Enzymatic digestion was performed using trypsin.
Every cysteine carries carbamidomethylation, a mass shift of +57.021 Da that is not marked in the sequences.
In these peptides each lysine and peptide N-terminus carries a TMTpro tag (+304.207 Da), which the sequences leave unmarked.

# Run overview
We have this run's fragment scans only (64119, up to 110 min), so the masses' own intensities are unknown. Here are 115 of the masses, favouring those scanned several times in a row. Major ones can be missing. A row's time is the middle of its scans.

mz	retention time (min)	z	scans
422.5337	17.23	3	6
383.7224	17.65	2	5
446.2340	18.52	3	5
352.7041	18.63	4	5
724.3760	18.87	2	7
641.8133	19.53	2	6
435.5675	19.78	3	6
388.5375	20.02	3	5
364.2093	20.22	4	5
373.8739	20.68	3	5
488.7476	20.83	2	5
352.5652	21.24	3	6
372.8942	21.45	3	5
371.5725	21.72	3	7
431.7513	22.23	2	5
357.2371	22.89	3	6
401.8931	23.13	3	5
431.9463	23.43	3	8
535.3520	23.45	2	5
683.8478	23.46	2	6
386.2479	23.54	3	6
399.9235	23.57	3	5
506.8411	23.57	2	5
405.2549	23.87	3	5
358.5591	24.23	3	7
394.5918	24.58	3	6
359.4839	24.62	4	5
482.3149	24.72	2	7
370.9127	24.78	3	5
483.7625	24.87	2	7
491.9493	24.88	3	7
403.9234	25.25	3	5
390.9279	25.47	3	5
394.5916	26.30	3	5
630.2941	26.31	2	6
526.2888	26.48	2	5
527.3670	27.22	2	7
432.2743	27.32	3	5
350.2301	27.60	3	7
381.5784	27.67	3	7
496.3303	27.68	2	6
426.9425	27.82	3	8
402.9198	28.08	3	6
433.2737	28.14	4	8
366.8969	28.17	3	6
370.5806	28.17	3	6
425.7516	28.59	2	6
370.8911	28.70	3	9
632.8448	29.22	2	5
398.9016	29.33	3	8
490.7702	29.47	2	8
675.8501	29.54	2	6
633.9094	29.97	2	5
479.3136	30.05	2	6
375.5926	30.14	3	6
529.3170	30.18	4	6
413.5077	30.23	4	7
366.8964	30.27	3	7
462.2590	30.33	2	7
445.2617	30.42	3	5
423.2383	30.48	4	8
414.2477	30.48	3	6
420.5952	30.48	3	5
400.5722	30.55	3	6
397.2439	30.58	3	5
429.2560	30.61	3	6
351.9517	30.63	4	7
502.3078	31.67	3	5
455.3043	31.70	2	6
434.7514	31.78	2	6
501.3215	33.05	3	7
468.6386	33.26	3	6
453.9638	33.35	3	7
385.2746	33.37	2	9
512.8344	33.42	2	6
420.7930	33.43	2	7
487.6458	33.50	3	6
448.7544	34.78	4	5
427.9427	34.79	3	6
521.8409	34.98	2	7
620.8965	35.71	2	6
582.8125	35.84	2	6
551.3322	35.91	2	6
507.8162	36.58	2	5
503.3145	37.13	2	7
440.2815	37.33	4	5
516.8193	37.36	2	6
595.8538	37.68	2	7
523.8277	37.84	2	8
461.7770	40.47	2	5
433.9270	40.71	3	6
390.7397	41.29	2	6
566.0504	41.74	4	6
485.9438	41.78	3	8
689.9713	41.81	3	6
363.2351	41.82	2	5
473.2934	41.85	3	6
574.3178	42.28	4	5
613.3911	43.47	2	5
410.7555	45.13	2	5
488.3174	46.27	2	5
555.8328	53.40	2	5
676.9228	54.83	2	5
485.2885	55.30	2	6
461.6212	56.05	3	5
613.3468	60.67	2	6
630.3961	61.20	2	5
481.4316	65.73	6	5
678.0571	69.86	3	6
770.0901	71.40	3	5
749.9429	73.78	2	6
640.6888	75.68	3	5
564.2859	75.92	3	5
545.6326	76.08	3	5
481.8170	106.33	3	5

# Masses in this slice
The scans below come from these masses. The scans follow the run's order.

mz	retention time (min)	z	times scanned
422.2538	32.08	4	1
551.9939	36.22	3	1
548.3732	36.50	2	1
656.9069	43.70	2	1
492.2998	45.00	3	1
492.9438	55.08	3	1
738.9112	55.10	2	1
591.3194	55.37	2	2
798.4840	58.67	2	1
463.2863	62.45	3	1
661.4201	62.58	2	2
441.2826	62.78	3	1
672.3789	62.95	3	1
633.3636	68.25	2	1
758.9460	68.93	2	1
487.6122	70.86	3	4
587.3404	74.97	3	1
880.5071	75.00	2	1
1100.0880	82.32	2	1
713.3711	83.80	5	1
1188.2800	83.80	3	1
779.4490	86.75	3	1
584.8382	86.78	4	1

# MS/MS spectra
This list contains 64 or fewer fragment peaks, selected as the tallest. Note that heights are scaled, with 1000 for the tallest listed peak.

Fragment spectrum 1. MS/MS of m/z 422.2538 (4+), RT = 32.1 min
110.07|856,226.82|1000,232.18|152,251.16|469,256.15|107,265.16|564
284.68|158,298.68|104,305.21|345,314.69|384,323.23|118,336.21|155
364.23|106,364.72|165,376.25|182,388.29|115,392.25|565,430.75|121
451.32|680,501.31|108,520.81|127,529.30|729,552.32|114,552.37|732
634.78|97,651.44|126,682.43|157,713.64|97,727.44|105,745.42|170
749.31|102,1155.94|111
Best match: SHVVVNGHTK 99%
Fragment annotation: {"H immonium": 110.07, "b2-H2O++": 256.15, "b2++": 265.16, "tag ion": 305.21, "b3++": 314.69, "y3-H2O++": 336.21, "b4++": 364.23, "y4-H2O++": 364.72, "b1": 392.25, "y5++": 430.75, "y1": 451.32, "a2": 501.31, "y7-H2O++": 520.81, "b2": 529.30, "y2": 552.37, "b4": 727.44}

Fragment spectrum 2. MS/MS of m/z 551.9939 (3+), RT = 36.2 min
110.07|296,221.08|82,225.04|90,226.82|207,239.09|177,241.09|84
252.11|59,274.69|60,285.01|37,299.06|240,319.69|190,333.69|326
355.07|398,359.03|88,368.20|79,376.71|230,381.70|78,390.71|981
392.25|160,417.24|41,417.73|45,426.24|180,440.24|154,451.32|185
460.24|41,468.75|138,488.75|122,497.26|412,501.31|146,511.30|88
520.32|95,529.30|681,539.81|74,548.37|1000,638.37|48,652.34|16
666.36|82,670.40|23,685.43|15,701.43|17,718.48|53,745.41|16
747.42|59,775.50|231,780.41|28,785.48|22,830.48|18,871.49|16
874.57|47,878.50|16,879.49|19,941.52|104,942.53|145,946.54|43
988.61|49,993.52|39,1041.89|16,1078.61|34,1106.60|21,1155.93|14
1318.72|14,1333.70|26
Best match: SHHNVGGLPK 99%
Fragment annotation: {"H immonium": 110.07, "int. HN": 252.11, "y2++": 274.69, "b3++": 333.69, "b4-H2O++": 381.70, "b4++": 390.71, "b1": 392.25, "b5++": 440.24, "y1": 451.32, "b6-NH3++": 460.24, "b6++": 468.75, "b7-NH3++": 488.75, "b7++": 497.26, "a2": 501.31, "b2-H2O": 511.30, "b2": 529.30, "y2": 548.37, "a3": 638.37, "b3": 666.36, "y4": 718.48, "y5": 775.50, "b4": 780.41, "y6": 874.57, "y7": 988.61, "b7": 993.52, "a8": 1078.61, "b8": 1106.60}

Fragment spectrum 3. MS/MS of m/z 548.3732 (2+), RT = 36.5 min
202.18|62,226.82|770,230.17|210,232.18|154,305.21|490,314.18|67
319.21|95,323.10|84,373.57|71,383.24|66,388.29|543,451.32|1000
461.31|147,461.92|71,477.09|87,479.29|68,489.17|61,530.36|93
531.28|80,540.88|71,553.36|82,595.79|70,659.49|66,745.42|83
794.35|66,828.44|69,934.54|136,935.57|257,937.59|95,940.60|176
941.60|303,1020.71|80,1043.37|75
Best match: no reliable match

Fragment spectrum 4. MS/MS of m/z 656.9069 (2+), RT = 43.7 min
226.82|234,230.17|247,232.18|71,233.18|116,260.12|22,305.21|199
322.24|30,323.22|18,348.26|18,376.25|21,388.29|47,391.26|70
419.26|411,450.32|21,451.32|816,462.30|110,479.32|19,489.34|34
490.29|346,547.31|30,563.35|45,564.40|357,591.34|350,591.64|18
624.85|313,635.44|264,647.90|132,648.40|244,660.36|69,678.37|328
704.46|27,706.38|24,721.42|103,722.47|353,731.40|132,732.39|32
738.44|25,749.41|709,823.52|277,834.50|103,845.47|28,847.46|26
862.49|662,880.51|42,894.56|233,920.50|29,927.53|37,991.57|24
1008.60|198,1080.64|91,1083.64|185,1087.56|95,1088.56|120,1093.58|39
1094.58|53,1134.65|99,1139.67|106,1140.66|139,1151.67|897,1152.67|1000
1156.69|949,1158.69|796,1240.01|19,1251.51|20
Best match: NATSAIK 99%
Fragment annotation: {"int. ATS": 260.12, "tag ion": 305.21, "a1": 391.26, "b1": 419.26, "y1": 451.32, "a2": 462.30, "b2": 490.29, "a3": 563.35, "y2": 564.40, "b3": 591.34, "y3": 635.44, "p-H2O++": 647.90, "p-NH3++": 648.40, "b4-H2O": 660.36, "b4": 678.37, "y4-H2O": 704.46, "a5": 721.42, "y4": 722.47, "b5-H2O": 731.40, "b5-NH3": 732.39, "b5": 749.41, "y5": 823.52, "a6": 834.50, "b6-NH3": 845.47, "b6": 862.49, "y6": 894.56}

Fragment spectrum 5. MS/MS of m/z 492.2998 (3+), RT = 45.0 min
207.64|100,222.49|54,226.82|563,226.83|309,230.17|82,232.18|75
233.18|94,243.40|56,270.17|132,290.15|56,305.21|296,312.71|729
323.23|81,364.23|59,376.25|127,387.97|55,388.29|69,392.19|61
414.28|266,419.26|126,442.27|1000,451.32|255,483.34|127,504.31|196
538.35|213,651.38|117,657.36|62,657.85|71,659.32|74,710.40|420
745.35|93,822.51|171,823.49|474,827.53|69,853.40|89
Best match: HPIIGDSK 99%
Fragment annotation: {"b2++": 270.17, "tag ion": 305.21, "a1": 414.28, "b1": 442.27, "y1": 451.32, "y2": 538.35, "y4": 710.40, "b5": 822.51}

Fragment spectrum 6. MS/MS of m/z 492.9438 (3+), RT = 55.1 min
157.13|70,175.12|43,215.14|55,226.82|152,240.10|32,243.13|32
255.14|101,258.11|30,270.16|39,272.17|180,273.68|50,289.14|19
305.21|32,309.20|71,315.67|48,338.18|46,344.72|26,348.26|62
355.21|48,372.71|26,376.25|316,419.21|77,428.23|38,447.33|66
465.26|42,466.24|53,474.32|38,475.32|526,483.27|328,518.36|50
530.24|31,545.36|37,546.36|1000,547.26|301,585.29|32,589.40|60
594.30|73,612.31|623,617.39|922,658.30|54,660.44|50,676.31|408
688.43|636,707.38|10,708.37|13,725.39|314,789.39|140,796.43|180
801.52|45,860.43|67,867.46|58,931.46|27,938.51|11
Best match: AVAAALEQM(+15.99)PR 99%
Fragment annotation: {"y1": 175.12, "int. LE-CO": 215.14, "int. EQ-H2O": 240.10, "int. LE": 243.13, "y2-NH3": 255.14, "int. EQ": 258.11, "y2": 272.17, "tag ion": 305.21, "a1": 348.26, "y3-CH4SO": 355.21, "b1": 376.25, "y3": 419.21, "a2": 447.33, "y8++": 466.24, "b2": 475.32, "y4-CH4SO": 483.27, "a3": 518.36, "y4-NH3": 530.24, "b3": 546.36, "y4": 547.26, "a4": 589.40, "y5-CH4SO": 612.31, "b4": 617.39, "y5-H2O": 658.30, "a5": 660.44, "y5": 676.31, "b5": 688.43, "y6-CH4SO": 725.39, "y6": 789.39, "y7-CH4SO": 796.43, "b6": 801.52, "y7": 860.43, "y8-CH4SO": 867.46, "y8": 931.46, "y9-CH4SO": 938.51}

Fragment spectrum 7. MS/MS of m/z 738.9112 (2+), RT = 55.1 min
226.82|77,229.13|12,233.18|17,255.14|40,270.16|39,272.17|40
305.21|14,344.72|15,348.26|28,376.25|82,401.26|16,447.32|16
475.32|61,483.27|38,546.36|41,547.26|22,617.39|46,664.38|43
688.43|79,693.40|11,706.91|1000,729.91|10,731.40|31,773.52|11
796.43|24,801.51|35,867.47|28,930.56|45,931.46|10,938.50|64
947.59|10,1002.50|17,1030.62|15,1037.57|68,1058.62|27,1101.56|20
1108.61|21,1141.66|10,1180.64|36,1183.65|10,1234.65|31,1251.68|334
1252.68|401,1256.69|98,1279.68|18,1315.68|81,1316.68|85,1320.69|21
The same neutral mass as scan 6, in a different charge state and at about the same time. Shared peaks include scan 6's b2, b3, b4, b5, b6, y2, y4 and y8.
Best match: AVAAALEQM(+15.99)PR 99%
Fragment annotation: {"y2-NH3": 255.14, "y2": 272.17, "tag ion": 305.21, "a1": 348.26, "b1": 376.25, "a2": 447.32, "b2": 475.32, "y4-CH4SO": 483.27, "b3": 546.36, "y4": 547.26, "b4": 617.39, "b5": 688.43, "p-CH4SO++": 706.91, "p-H2O++": 729.91, "a6": 773.52, "y7-CH4SO": 796.43, "b6": 801.51, "y8-CH4SO": 867.47, "b7": 930.56, "y8": 931.46, "y9-CH4SO": 938.50, "y9": 1002.50, "a8": 1030.62, "y10-CH4SO": 1037.57, "b8": 1058.62, "y10": 1101.56, "b9-CH4SO": 1141.66}

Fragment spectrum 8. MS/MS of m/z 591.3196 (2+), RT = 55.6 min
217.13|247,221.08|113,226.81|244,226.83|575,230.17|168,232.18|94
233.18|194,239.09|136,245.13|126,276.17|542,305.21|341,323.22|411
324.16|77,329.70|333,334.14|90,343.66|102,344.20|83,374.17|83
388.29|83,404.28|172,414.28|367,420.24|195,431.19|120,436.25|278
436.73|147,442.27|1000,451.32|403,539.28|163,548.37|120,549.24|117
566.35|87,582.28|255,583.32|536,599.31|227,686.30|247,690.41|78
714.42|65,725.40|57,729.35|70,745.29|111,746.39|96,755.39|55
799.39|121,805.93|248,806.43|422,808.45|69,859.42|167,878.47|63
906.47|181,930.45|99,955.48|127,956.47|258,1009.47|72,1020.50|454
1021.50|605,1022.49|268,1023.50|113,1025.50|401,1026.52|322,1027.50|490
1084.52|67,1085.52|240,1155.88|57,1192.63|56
Best match: MFPPETR 25%; alternatively anything else 75%
Fragment annotation: {"y2": 276.17, "tag ion": 305.21, "b1": 436.25, "y5-NH3": 582.28, "b2": 583.32, "y5": 599.31, "y6-NH3": 729.35, "y6": 746.39, "b5": 906.47}
Further peaks fit a co-eluting peptide: HPFEGVLHNMER (3+, m/z 590.64): y4 549.24, y5 686.30, y6 799.39, y8 955.48, y9 1084.52

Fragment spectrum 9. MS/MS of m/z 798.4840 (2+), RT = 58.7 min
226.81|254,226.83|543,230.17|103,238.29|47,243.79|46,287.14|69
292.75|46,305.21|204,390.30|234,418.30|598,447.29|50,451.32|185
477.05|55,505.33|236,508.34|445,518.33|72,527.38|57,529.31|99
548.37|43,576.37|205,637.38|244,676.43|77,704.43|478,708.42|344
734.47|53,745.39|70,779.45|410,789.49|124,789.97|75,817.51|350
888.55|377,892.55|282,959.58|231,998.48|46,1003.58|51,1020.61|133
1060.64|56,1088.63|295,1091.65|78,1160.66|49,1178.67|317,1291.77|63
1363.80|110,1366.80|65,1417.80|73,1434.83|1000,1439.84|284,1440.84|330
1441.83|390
Best match: ISAQLAAEGK 99%
Fragment annotation: {"int. SAQ": 287.14, "tag ion": 305.21, "a1": 390.30, "b1": 418.30, "y1": 451.32, "b2": 505.33, "y2": 508.34, "a3": 548.37, "b3": 576.37, "y3": 637.38, "a4": 676.43, "b4": 704.43, "y4": 708.42, "y5": 779.45, "p-H2O++": 789.49, "p-NH3++": 789.97, "b5": 817.51, "b6": 888.55, "y6": 892.55, "b7": 959.58, "y7-NH3": 1003.58, "y7": 1020.61, "b8": 1088.63, "y8": 1091.65, "y9-H2O": 1160.66, "y9": 1178.67}

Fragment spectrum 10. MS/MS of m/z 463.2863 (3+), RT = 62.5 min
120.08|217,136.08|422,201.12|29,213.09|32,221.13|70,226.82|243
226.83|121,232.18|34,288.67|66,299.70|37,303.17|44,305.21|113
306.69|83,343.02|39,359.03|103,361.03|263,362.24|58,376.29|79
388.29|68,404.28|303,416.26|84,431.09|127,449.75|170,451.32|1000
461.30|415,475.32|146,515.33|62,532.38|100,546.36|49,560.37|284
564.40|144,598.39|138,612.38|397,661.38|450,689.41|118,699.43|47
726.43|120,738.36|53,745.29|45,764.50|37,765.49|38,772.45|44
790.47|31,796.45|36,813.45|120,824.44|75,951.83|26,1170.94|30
Best match: VGVETFK 98%
Fragment annotation: {"F immonium": 120.08, "y2++": 299.70, "tag ion": 305.21, "a1": 376.29, "b1": 404.28, "y1": 451.32, "b2": 461.30, "a3": 532.38, "b3": 560.37, "y2": 598.39, "b4": 689.41, "y3": 699.43, "b5-H2O": 772.45, "b5": 790.47}

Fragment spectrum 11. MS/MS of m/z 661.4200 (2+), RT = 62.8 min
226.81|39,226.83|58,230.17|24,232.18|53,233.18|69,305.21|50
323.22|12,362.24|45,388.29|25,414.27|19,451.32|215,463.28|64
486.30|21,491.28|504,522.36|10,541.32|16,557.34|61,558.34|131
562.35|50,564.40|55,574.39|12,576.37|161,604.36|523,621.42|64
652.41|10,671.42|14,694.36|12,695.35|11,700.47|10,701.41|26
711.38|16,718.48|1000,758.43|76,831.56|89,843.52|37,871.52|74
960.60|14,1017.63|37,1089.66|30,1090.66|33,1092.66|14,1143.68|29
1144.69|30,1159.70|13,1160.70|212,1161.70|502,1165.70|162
Best match: GEIPGLK 99%
Fragment annotation: {"tag ion": 305.21, "b1": 362.24, "y1": 451.32, "a2": 463.28, "b2": 491.28, "y2": 564.40, "a3": 576.37, "b3": 604.36, "y3": 621.42, "p-H2O++": 652.41, "y4-H2O": 700.47, "b4": 701.41, "y4": 718.48, "b5": 758.43, "y5": 831.56, "a6": 843.52, "b6": 871.52, "y6": 960.60}

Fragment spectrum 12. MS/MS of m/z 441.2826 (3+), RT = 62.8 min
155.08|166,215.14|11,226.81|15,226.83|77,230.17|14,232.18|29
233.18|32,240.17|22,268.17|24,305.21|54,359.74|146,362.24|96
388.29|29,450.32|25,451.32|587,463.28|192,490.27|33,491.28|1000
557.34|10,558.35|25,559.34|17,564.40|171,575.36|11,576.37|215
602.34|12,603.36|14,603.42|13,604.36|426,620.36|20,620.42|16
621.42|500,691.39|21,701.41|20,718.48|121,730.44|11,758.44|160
The same neutral mass as scan 11, at another charge and at about the same time. The peaks in common include scan 11's b2, b3, b4, b5, y1, y2, y3 and y4.
Best match: GEIPGLK 99%
Fragment annotation: {"int. PG": 155.08, "int. IPG": 268.17, "tag ion": 305.21, "y4++": 359.74, "b1": 362.24, "y1": 451.32, "a2": 463.28, "b2": 491.28, "y2": 564.40, "a3": 576.37, "y3-H2O": 603.42, "b3": 604.36, "y3": 621.42, "b4": 701.41, "y4": 718.48, "a5": 730.44, "b5": 758.44}

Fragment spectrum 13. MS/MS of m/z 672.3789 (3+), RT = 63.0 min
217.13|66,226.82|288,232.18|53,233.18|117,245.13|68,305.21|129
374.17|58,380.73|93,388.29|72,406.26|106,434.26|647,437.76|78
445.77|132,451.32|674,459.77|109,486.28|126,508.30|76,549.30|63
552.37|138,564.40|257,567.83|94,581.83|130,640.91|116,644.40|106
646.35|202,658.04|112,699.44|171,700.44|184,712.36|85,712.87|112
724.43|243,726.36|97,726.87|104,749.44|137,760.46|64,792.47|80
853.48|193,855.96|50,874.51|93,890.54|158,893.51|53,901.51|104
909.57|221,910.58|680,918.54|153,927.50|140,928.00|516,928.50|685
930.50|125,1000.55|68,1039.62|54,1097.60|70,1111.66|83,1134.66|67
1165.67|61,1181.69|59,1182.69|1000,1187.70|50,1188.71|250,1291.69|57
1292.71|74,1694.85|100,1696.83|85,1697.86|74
Best match: RAVEGTPFECLK 99%
Fragment annotation: {"tag ion": 305.21, "int. PFE": 374.17, "b4++": 380.73, "y1": 451.32, "b6++": 459.77, "b7++": 508.30, "y6++": 549.30, "y2": 564.40, "b8++": 581.83, "b9++": 646.35, "y3": 724.43, "b10++": 726.36, "b10++ isotope": 726.87, "b4": 760.46, "y4": 853.48, "a6": 890.54, "b6-NH3": 901.51, "b6": 918.54, "y5": 1000.55, "y6": 1097.60, "b9": 1291.69}

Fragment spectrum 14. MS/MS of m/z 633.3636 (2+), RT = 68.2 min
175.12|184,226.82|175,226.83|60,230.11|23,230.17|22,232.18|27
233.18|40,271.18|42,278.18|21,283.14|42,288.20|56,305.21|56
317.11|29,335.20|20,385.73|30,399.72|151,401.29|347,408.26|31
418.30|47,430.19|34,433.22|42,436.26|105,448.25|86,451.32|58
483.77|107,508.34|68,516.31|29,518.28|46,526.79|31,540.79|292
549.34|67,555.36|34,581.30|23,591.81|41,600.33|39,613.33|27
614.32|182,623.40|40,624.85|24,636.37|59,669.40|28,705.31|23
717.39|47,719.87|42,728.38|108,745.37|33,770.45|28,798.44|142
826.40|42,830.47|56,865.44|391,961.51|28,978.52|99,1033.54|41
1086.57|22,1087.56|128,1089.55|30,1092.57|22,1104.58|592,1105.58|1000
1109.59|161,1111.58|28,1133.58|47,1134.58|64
Best match: MLSNDILR 99%
Fragment annotation: {"y1": 175.12, "y2-NH3": 271.18, "y2": 288.20, "tag ion": 305.21, "int. SND": 317.11, "y3": 401.29, "a1": 408.26, "int. LSND": 430.19, "b1": 436.26, "y4": 516.31, "b2": 549.34, "y5-NH3": 613.33, "p-NH3++": 624.85, "b3": 636.37, "y6": 717.39, "y7": 830.47, "b5": 865.44, "b6": 978.52}

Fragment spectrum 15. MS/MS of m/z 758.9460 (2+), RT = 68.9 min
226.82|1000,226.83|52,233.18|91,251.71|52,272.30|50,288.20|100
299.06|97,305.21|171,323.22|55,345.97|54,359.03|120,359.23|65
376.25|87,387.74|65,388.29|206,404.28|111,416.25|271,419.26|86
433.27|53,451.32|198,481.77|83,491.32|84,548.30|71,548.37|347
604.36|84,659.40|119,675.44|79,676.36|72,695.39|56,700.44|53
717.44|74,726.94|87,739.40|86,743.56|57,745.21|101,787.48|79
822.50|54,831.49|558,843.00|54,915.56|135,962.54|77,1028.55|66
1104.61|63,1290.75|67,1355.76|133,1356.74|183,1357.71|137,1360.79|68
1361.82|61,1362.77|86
Best match: VSIAFEDK 90%
Fragment annotation: {"tag ion": 305.21, "b1": 404.28, "y1": 451.32, "b2": 491.32, "y7-H2O++": 548.30, "b4": 675.44, "y3": 695.39, "b5": 822.50}
Further peaks fit a co-eluting peptide: GEILGGMAAVEQPEKPAAQPK (4+, m/z 759.19): y2 548.37, b4 717.44, b6 831.49, y6 915.56, b7 962.54, b9 1104.61

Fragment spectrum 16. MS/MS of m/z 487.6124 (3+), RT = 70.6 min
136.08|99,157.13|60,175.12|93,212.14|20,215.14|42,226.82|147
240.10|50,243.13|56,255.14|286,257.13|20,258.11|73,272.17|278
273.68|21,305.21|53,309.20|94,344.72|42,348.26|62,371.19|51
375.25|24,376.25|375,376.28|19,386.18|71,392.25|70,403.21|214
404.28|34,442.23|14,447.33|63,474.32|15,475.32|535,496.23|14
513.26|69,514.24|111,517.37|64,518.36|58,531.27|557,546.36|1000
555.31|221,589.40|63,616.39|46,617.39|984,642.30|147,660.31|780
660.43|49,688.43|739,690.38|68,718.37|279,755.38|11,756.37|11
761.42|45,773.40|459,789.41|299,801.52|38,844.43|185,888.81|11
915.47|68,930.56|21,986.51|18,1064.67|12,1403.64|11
Against scan 7, this peptide measures about 15.99 Da lighter. Shared peaks include scan 7's b1, b2, b3, b4, b5, b6, b7 and y2. Moved by the same mass: scan 7's y4 to 531.27, y8 to 915.47, y9 to 986.51.
Best match: AVAAALEQMPR 99%
Fragment annotation: {"y1": 175.12, "int. LE-CO": 215.14, "int. EQ-H2O": 240.10, "int. LE": 243.13, "y2-NH3": 255.14, "int. EQ": 258.11, "y2": 272.17, "tag ion": 305.21, "a1": 348.26, "int. LEQ": 371.19, "b1": 376.25, "y3-NH3": 386.18, "y3": 403.21, "int. ALEQ": 442.23, "a2": 447.33, "b2": 475.32, "y4-H2O": 513.26, "y4-NH3": 514.24, "a3": 518.36, "y4": 531.27, "b3": 546.36, "a4": 589.40, "b4": 617.39, "y5-H2O": 642.30, "y5": 660.31, "a5": 660.43, "b5": 688.43, "y6-H2O": 755.38, "y6-NH3": 756.37, "y6": 773.40, "b6": 801.52, "y7": 844.43, "y8": 915.47, "b7": 930.56, "y9": 986.51}

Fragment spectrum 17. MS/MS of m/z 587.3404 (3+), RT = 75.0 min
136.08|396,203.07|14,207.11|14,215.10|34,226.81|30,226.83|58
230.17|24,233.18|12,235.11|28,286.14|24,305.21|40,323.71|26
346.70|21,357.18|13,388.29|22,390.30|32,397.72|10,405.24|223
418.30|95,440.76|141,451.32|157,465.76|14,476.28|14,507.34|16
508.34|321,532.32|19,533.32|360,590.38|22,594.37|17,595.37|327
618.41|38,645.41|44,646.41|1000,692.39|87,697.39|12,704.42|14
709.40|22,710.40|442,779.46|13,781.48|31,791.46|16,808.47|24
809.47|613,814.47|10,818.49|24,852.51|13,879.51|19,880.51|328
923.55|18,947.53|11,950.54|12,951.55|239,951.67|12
Best match: IDIYAAVDSGK 99%
Fragment annotation: {"Y immonium": 136.08, "int. DS": 203.07, "int. YA-CO": 207.11, "int. VD": 215.10, "int. YA": 235.11, "int. AVD": 286.14, "tag ion": 305.21, "y4-H2O++": 346.70, "int. AAVD": 357.18, "a1": 390.30, "y5++": 405.24, "b1": 418.30, "y6++": 440.76, "y1": 451.32, "y7++": 476.28, "y2": 508.34, "b2": 533.32, "y3": 595.37, "a3": 618.41, "b3": 646.41, "y4-H2O": 692.39, "y4": 710.40, "a4": 781.48, "b4-H2O": 791.46, "b4": 809.47, "a5": 852.51, "b5": 880.51, "a6": 923.55, "b6": 951.55}

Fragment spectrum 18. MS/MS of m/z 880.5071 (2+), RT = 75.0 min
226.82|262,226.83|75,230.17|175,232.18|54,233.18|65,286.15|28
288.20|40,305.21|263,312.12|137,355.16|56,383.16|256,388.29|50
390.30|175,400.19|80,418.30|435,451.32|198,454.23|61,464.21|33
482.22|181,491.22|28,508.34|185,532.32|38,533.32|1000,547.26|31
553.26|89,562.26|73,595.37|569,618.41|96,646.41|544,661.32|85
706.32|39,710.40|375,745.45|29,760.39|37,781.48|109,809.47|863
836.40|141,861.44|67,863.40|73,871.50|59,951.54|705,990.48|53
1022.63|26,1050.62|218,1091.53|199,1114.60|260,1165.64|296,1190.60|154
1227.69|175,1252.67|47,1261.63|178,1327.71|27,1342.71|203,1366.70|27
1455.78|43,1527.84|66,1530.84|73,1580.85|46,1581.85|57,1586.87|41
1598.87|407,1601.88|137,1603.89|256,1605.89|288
Same neutral mass as scan 17, in a different charge state and at about the same time. Recurring here: that scan's b2, b3, b4, b6, y1, y2, y3 and y4.
Best match: IDIYAAVDSGK 99%
Fragment annotation: {"tag ion": 305.21, "a1": 390.30, "b1": 418.30, "y1": 451.32, "y2": 508.34, "b2": 533.32, "y3": 595.37, "a3": 618.41, "b3": 646.41, "y4": 710.40, "a4": 781.48, "b4": 809.47, "p-H2O++": 871.50, "b6": 951.54, "b7": 1050.62, "y8": 1114.60, "b8": 1165.64, "y9": 1227.69, "b9": 1252.67, "y10": 1342.71}

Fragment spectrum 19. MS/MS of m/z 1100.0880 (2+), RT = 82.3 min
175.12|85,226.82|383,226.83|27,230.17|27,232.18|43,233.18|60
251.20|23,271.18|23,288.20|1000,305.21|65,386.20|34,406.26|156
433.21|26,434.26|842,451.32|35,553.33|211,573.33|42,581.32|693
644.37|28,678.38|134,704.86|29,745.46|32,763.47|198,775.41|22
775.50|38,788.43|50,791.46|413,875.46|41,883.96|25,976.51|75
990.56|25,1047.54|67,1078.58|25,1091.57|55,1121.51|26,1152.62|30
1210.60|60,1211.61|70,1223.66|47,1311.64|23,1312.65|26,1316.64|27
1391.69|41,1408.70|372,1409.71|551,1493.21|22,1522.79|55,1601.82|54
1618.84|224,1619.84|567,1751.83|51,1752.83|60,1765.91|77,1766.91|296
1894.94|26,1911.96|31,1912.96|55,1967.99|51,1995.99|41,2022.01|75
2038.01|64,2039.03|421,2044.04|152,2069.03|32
Best match: EFPLPTYATSGSAGLDLR 99%
Fragment annotation: {"y1": 175.12, "y2-NH3": 271.18, "y2": 288.20, "tag ion": 305.21, "y3-NH3": 386.20, "a1": 406.26, "int. PTYA": 433.21, "b1": 434.26, "a2": 553.33, "y5": 573.33, "b2": 581.32, "y6": 644.37, "b3": 678.38, "y14++": 704.86, "a4": 763.47, "y8": 788.43, "b4": 791.46, "y9": 875.46, "y10": 976.51, "y11": 1047.54, "p-NH3++": 1091.57, "b7": 1152.62, "y12": 1210.60, "y12 isotope": 1211.61, "b8": 1223.66, "y13": 1311.64, "y13 isotope": 1312.65, "y14-NH3": 1391.69, "y14": 1408.70, "y14 isotope": 1409.71, "y16-NH3": 1601.82, "y16": 1618.84, "y17": 1765.91, "b16": 1911.96, "b16 isotope": 1912.96}

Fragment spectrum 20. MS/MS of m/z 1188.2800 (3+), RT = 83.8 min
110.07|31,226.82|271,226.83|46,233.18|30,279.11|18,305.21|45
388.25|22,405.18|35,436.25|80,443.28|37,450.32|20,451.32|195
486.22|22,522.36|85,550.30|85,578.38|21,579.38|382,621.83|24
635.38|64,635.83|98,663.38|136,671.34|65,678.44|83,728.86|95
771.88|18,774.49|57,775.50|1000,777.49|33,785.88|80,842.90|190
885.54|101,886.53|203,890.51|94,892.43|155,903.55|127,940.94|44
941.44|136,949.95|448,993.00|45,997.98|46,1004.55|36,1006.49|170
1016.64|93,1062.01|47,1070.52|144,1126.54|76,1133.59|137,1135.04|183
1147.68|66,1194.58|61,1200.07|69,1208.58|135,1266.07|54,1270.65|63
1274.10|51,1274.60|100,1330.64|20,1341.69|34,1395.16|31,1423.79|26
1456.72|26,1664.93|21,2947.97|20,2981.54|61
Best match: MNIINGGEHADNNVDIQEFMIQPVGAK 99%
Fragment annotation: {"H immonium": 110.07, "int. FM": 279.11, "tag ion": 305.21, "y5++": 388.25, "int. QEF": 405.18, "b1": 436.25, "y1": 451.32, "int. DIQE": 486.22, "y2": 522.36, "b2": 550.30, "y3": 579.38, "a3": 635.38, "b9++": 635.83, "b3": 663.38, "b10++": 671.34, "y4": 678.44, "b11++": 728.86, "y5": 775.50, "b12++": 785.88, "b13++": 842.90, "y6-NH3": 886.53, "b5": 890.51, "b14++": 892.43, "y6": 903.55, "b15-H2O++": 940.94, "b15-NH3++": 941.44, "b15++": 949.95, "b16-NH3++": 997.98, "b7": 1004.55, "b16++": 1006.49, "y7": 1016.64, "b17-NH3++": 1062.01, "b17++": 1070.52, "b18-NH3++": 1126.54, "b8": 1133.59, "b18++": 1135.04, "y8": 1147.68, "b19-NH3++": 1200.07, "b19++": 1208.58, "b9": 1270.65, "b20++": 1274.10, "b20++ isotope": 1274.60, "b21++": 1330.64, "b10": 1341.69, "y10": 1423.79, "b11": 1456.72, "y12": 1664.93}

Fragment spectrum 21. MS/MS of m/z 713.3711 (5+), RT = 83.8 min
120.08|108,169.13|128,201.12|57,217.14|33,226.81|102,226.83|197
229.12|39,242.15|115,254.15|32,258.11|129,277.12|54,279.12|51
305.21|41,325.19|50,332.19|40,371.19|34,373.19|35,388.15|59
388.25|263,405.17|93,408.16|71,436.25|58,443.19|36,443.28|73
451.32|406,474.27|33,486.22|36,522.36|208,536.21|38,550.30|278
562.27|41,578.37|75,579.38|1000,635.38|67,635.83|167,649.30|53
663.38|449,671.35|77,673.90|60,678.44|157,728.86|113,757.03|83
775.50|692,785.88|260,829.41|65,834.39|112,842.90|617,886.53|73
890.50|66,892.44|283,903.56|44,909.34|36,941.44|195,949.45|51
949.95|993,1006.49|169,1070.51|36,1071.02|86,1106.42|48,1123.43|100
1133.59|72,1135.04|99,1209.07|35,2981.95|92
Same neutral mass as scan 20, at another charge and at about the same time. Shared peaks include that scan's b18++, y1, y2, y3, y4, y5, y5++ and y6.
Best match: MNIINGGEHADNNVDIQEFMIQPVGAK 99%
Fragment annotation: {"F immonium": 120.08, "int. DI-CO": 201.12, "int. DI": 229.12, "int. IQ": 242.15, "int. PVG": 254.15, "int. QE": 258.11, "int. EF": 277.12, "int. FM": 279.12, "tag ion": 305.21, "int. QPV": 325.19, "int. IQE": 371.19, "int. MIQ": 373.19, "y5++": 388.25, "int. QEF": 405.17, "int. EFM": 408.16, "b1": 436.25, "y1": 451.32, "int. DIQE": 486.22, "y2": 522.36, "int. QEFM": 536.21, "b2": 550.30, "y3": 579.38, "a3": 635.38, "b9++": 635.83, "b3": 663.38, "b10++": 671.35, "y4": 678.44, "b11++": 728.86, "y5": 775.50, "b12++": 785.88, "b13-NH3++": 834.39, "b13++": 842.90, "y6-NH3": 886.53, "b5": 890.50, "b14++": 892.44, "y6": 903.56, "b15-NH3++": 941.44, "b15++": 949.95, "b16++": 1006.49, "b17++": 1070.51, "b17++ isotope": 1071.02, "b8": 1133.59, "b18++": 1135.04}

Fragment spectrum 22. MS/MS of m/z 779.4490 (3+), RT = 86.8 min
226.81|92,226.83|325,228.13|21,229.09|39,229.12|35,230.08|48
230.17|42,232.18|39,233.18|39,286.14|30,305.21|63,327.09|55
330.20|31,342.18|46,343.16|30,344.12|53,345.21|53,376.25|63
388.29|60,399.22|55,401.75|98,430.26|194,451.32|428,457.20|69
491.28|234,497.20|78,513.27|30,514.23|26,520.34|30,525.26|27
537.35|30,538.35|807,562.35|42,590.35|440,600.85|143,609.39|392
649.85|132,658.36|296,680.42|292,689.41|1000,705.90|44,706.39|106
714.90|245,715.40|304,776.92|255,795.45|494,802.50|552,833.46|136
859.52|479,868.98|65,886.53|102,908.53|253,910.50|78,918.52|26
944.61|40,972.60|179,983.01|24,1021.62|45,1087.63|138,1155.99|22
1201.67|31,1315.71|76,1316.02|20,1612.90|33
Best match: ADVVLGLDNNLLDAASK 99%
Fragment annotation: {"int. NL": 228.13, "int. NN": 229.09, "int. LD": 229.12, "int. DN": 230.08, "int. GLD": 286.14, "tag ion": 305.21, "int. NNL": 342.18, "int. LDN": 343.16, "int. DNN": 344.12, "b1": 376.25, "int. LGLD": 399.22, "y1": 451.32, "int. LDNN": 457.20, "b2": 491.28, "y2-H2O": 520.34, "y2": 538.35, "a3": 562.35, "b3": 590.35, "y3": 609.39, "y4": 680.42, "b4": 689.41, "y5": 795.45, "b5": 802.50, "b6": 859.52, "y6": 908.53, "a7": 944.61, "b7": 972.60, "y7": 1021.62, "b8": 1087.63, "b9": 1201.67, "b10": 1315.71}

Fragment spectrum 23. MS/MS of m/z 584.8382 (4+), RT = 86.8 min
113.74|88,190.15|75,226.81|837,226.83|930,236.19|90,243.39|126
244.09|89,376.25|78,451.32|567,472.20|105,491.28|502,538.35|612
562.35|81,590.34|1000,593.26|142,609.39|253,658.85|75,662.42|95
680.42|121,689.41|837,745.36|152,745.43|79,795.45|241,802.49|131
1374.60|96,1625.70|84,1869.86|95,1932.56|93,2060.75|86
The same neutral mass as scan 22, in a different charge state and at about the same time. Recurring here: scan 22's b3, b4, b5, y1, y2, y3, y4 and y5.
Best match: ADVVLGLDNNLLDAASK 99%
Fragment annotation: {"b1": 376.25, "y1": 451.32, "b2": 491.28, "y2": 538.35, "a3": 562.35, "b3": 590.34, "y3": 609.39, "y4-H2O": 662.42, "y4": 680.42, "b4": 689.41, "y5": 795.45, "b5": 802.49}

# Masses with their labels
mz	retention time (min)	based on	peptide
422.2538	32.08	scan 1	SHVVVNGHTK
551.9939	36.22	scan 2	SHHNVGGLPK
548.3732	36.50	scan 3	no label
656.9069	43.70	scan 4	NATSAIK
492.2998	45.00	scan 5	HPIIGDSK
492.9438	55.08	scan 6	AVAAALEQM(+15.99)PR
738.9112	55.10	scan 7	AVAAALEQM(+15.99)PR
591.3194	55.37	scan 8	MFPPETR (only a guess)
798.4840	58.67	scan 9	ISAQLAAEGK
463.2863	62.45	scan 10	VGVETFK
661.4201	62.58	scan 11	GEIPGLK
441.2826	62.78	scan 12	GEIPGLK
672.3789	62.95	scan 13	RAVEGTPFECLK
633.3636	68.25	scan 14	MLSNDILR
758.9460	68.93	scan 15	VSIAFEDK
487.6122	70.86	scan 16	AVAAALEQMPR
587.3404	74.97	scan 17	IDIYAAVDSGK
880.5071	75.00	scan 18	IDIYAAVDSGK
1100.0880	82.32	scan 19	EFPLPTYATSGSAGLDLR
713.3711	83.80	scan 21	MNIINGGEHADNNVDIQEFMIQPVGAK
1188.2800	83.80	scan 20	MNIINGGEHADNNVDIQEFMIQPVGAK
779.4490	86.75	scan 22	ADVVLGLDNNLLDAASK
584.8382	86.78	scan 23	ADVVLGLDNNLLDAASK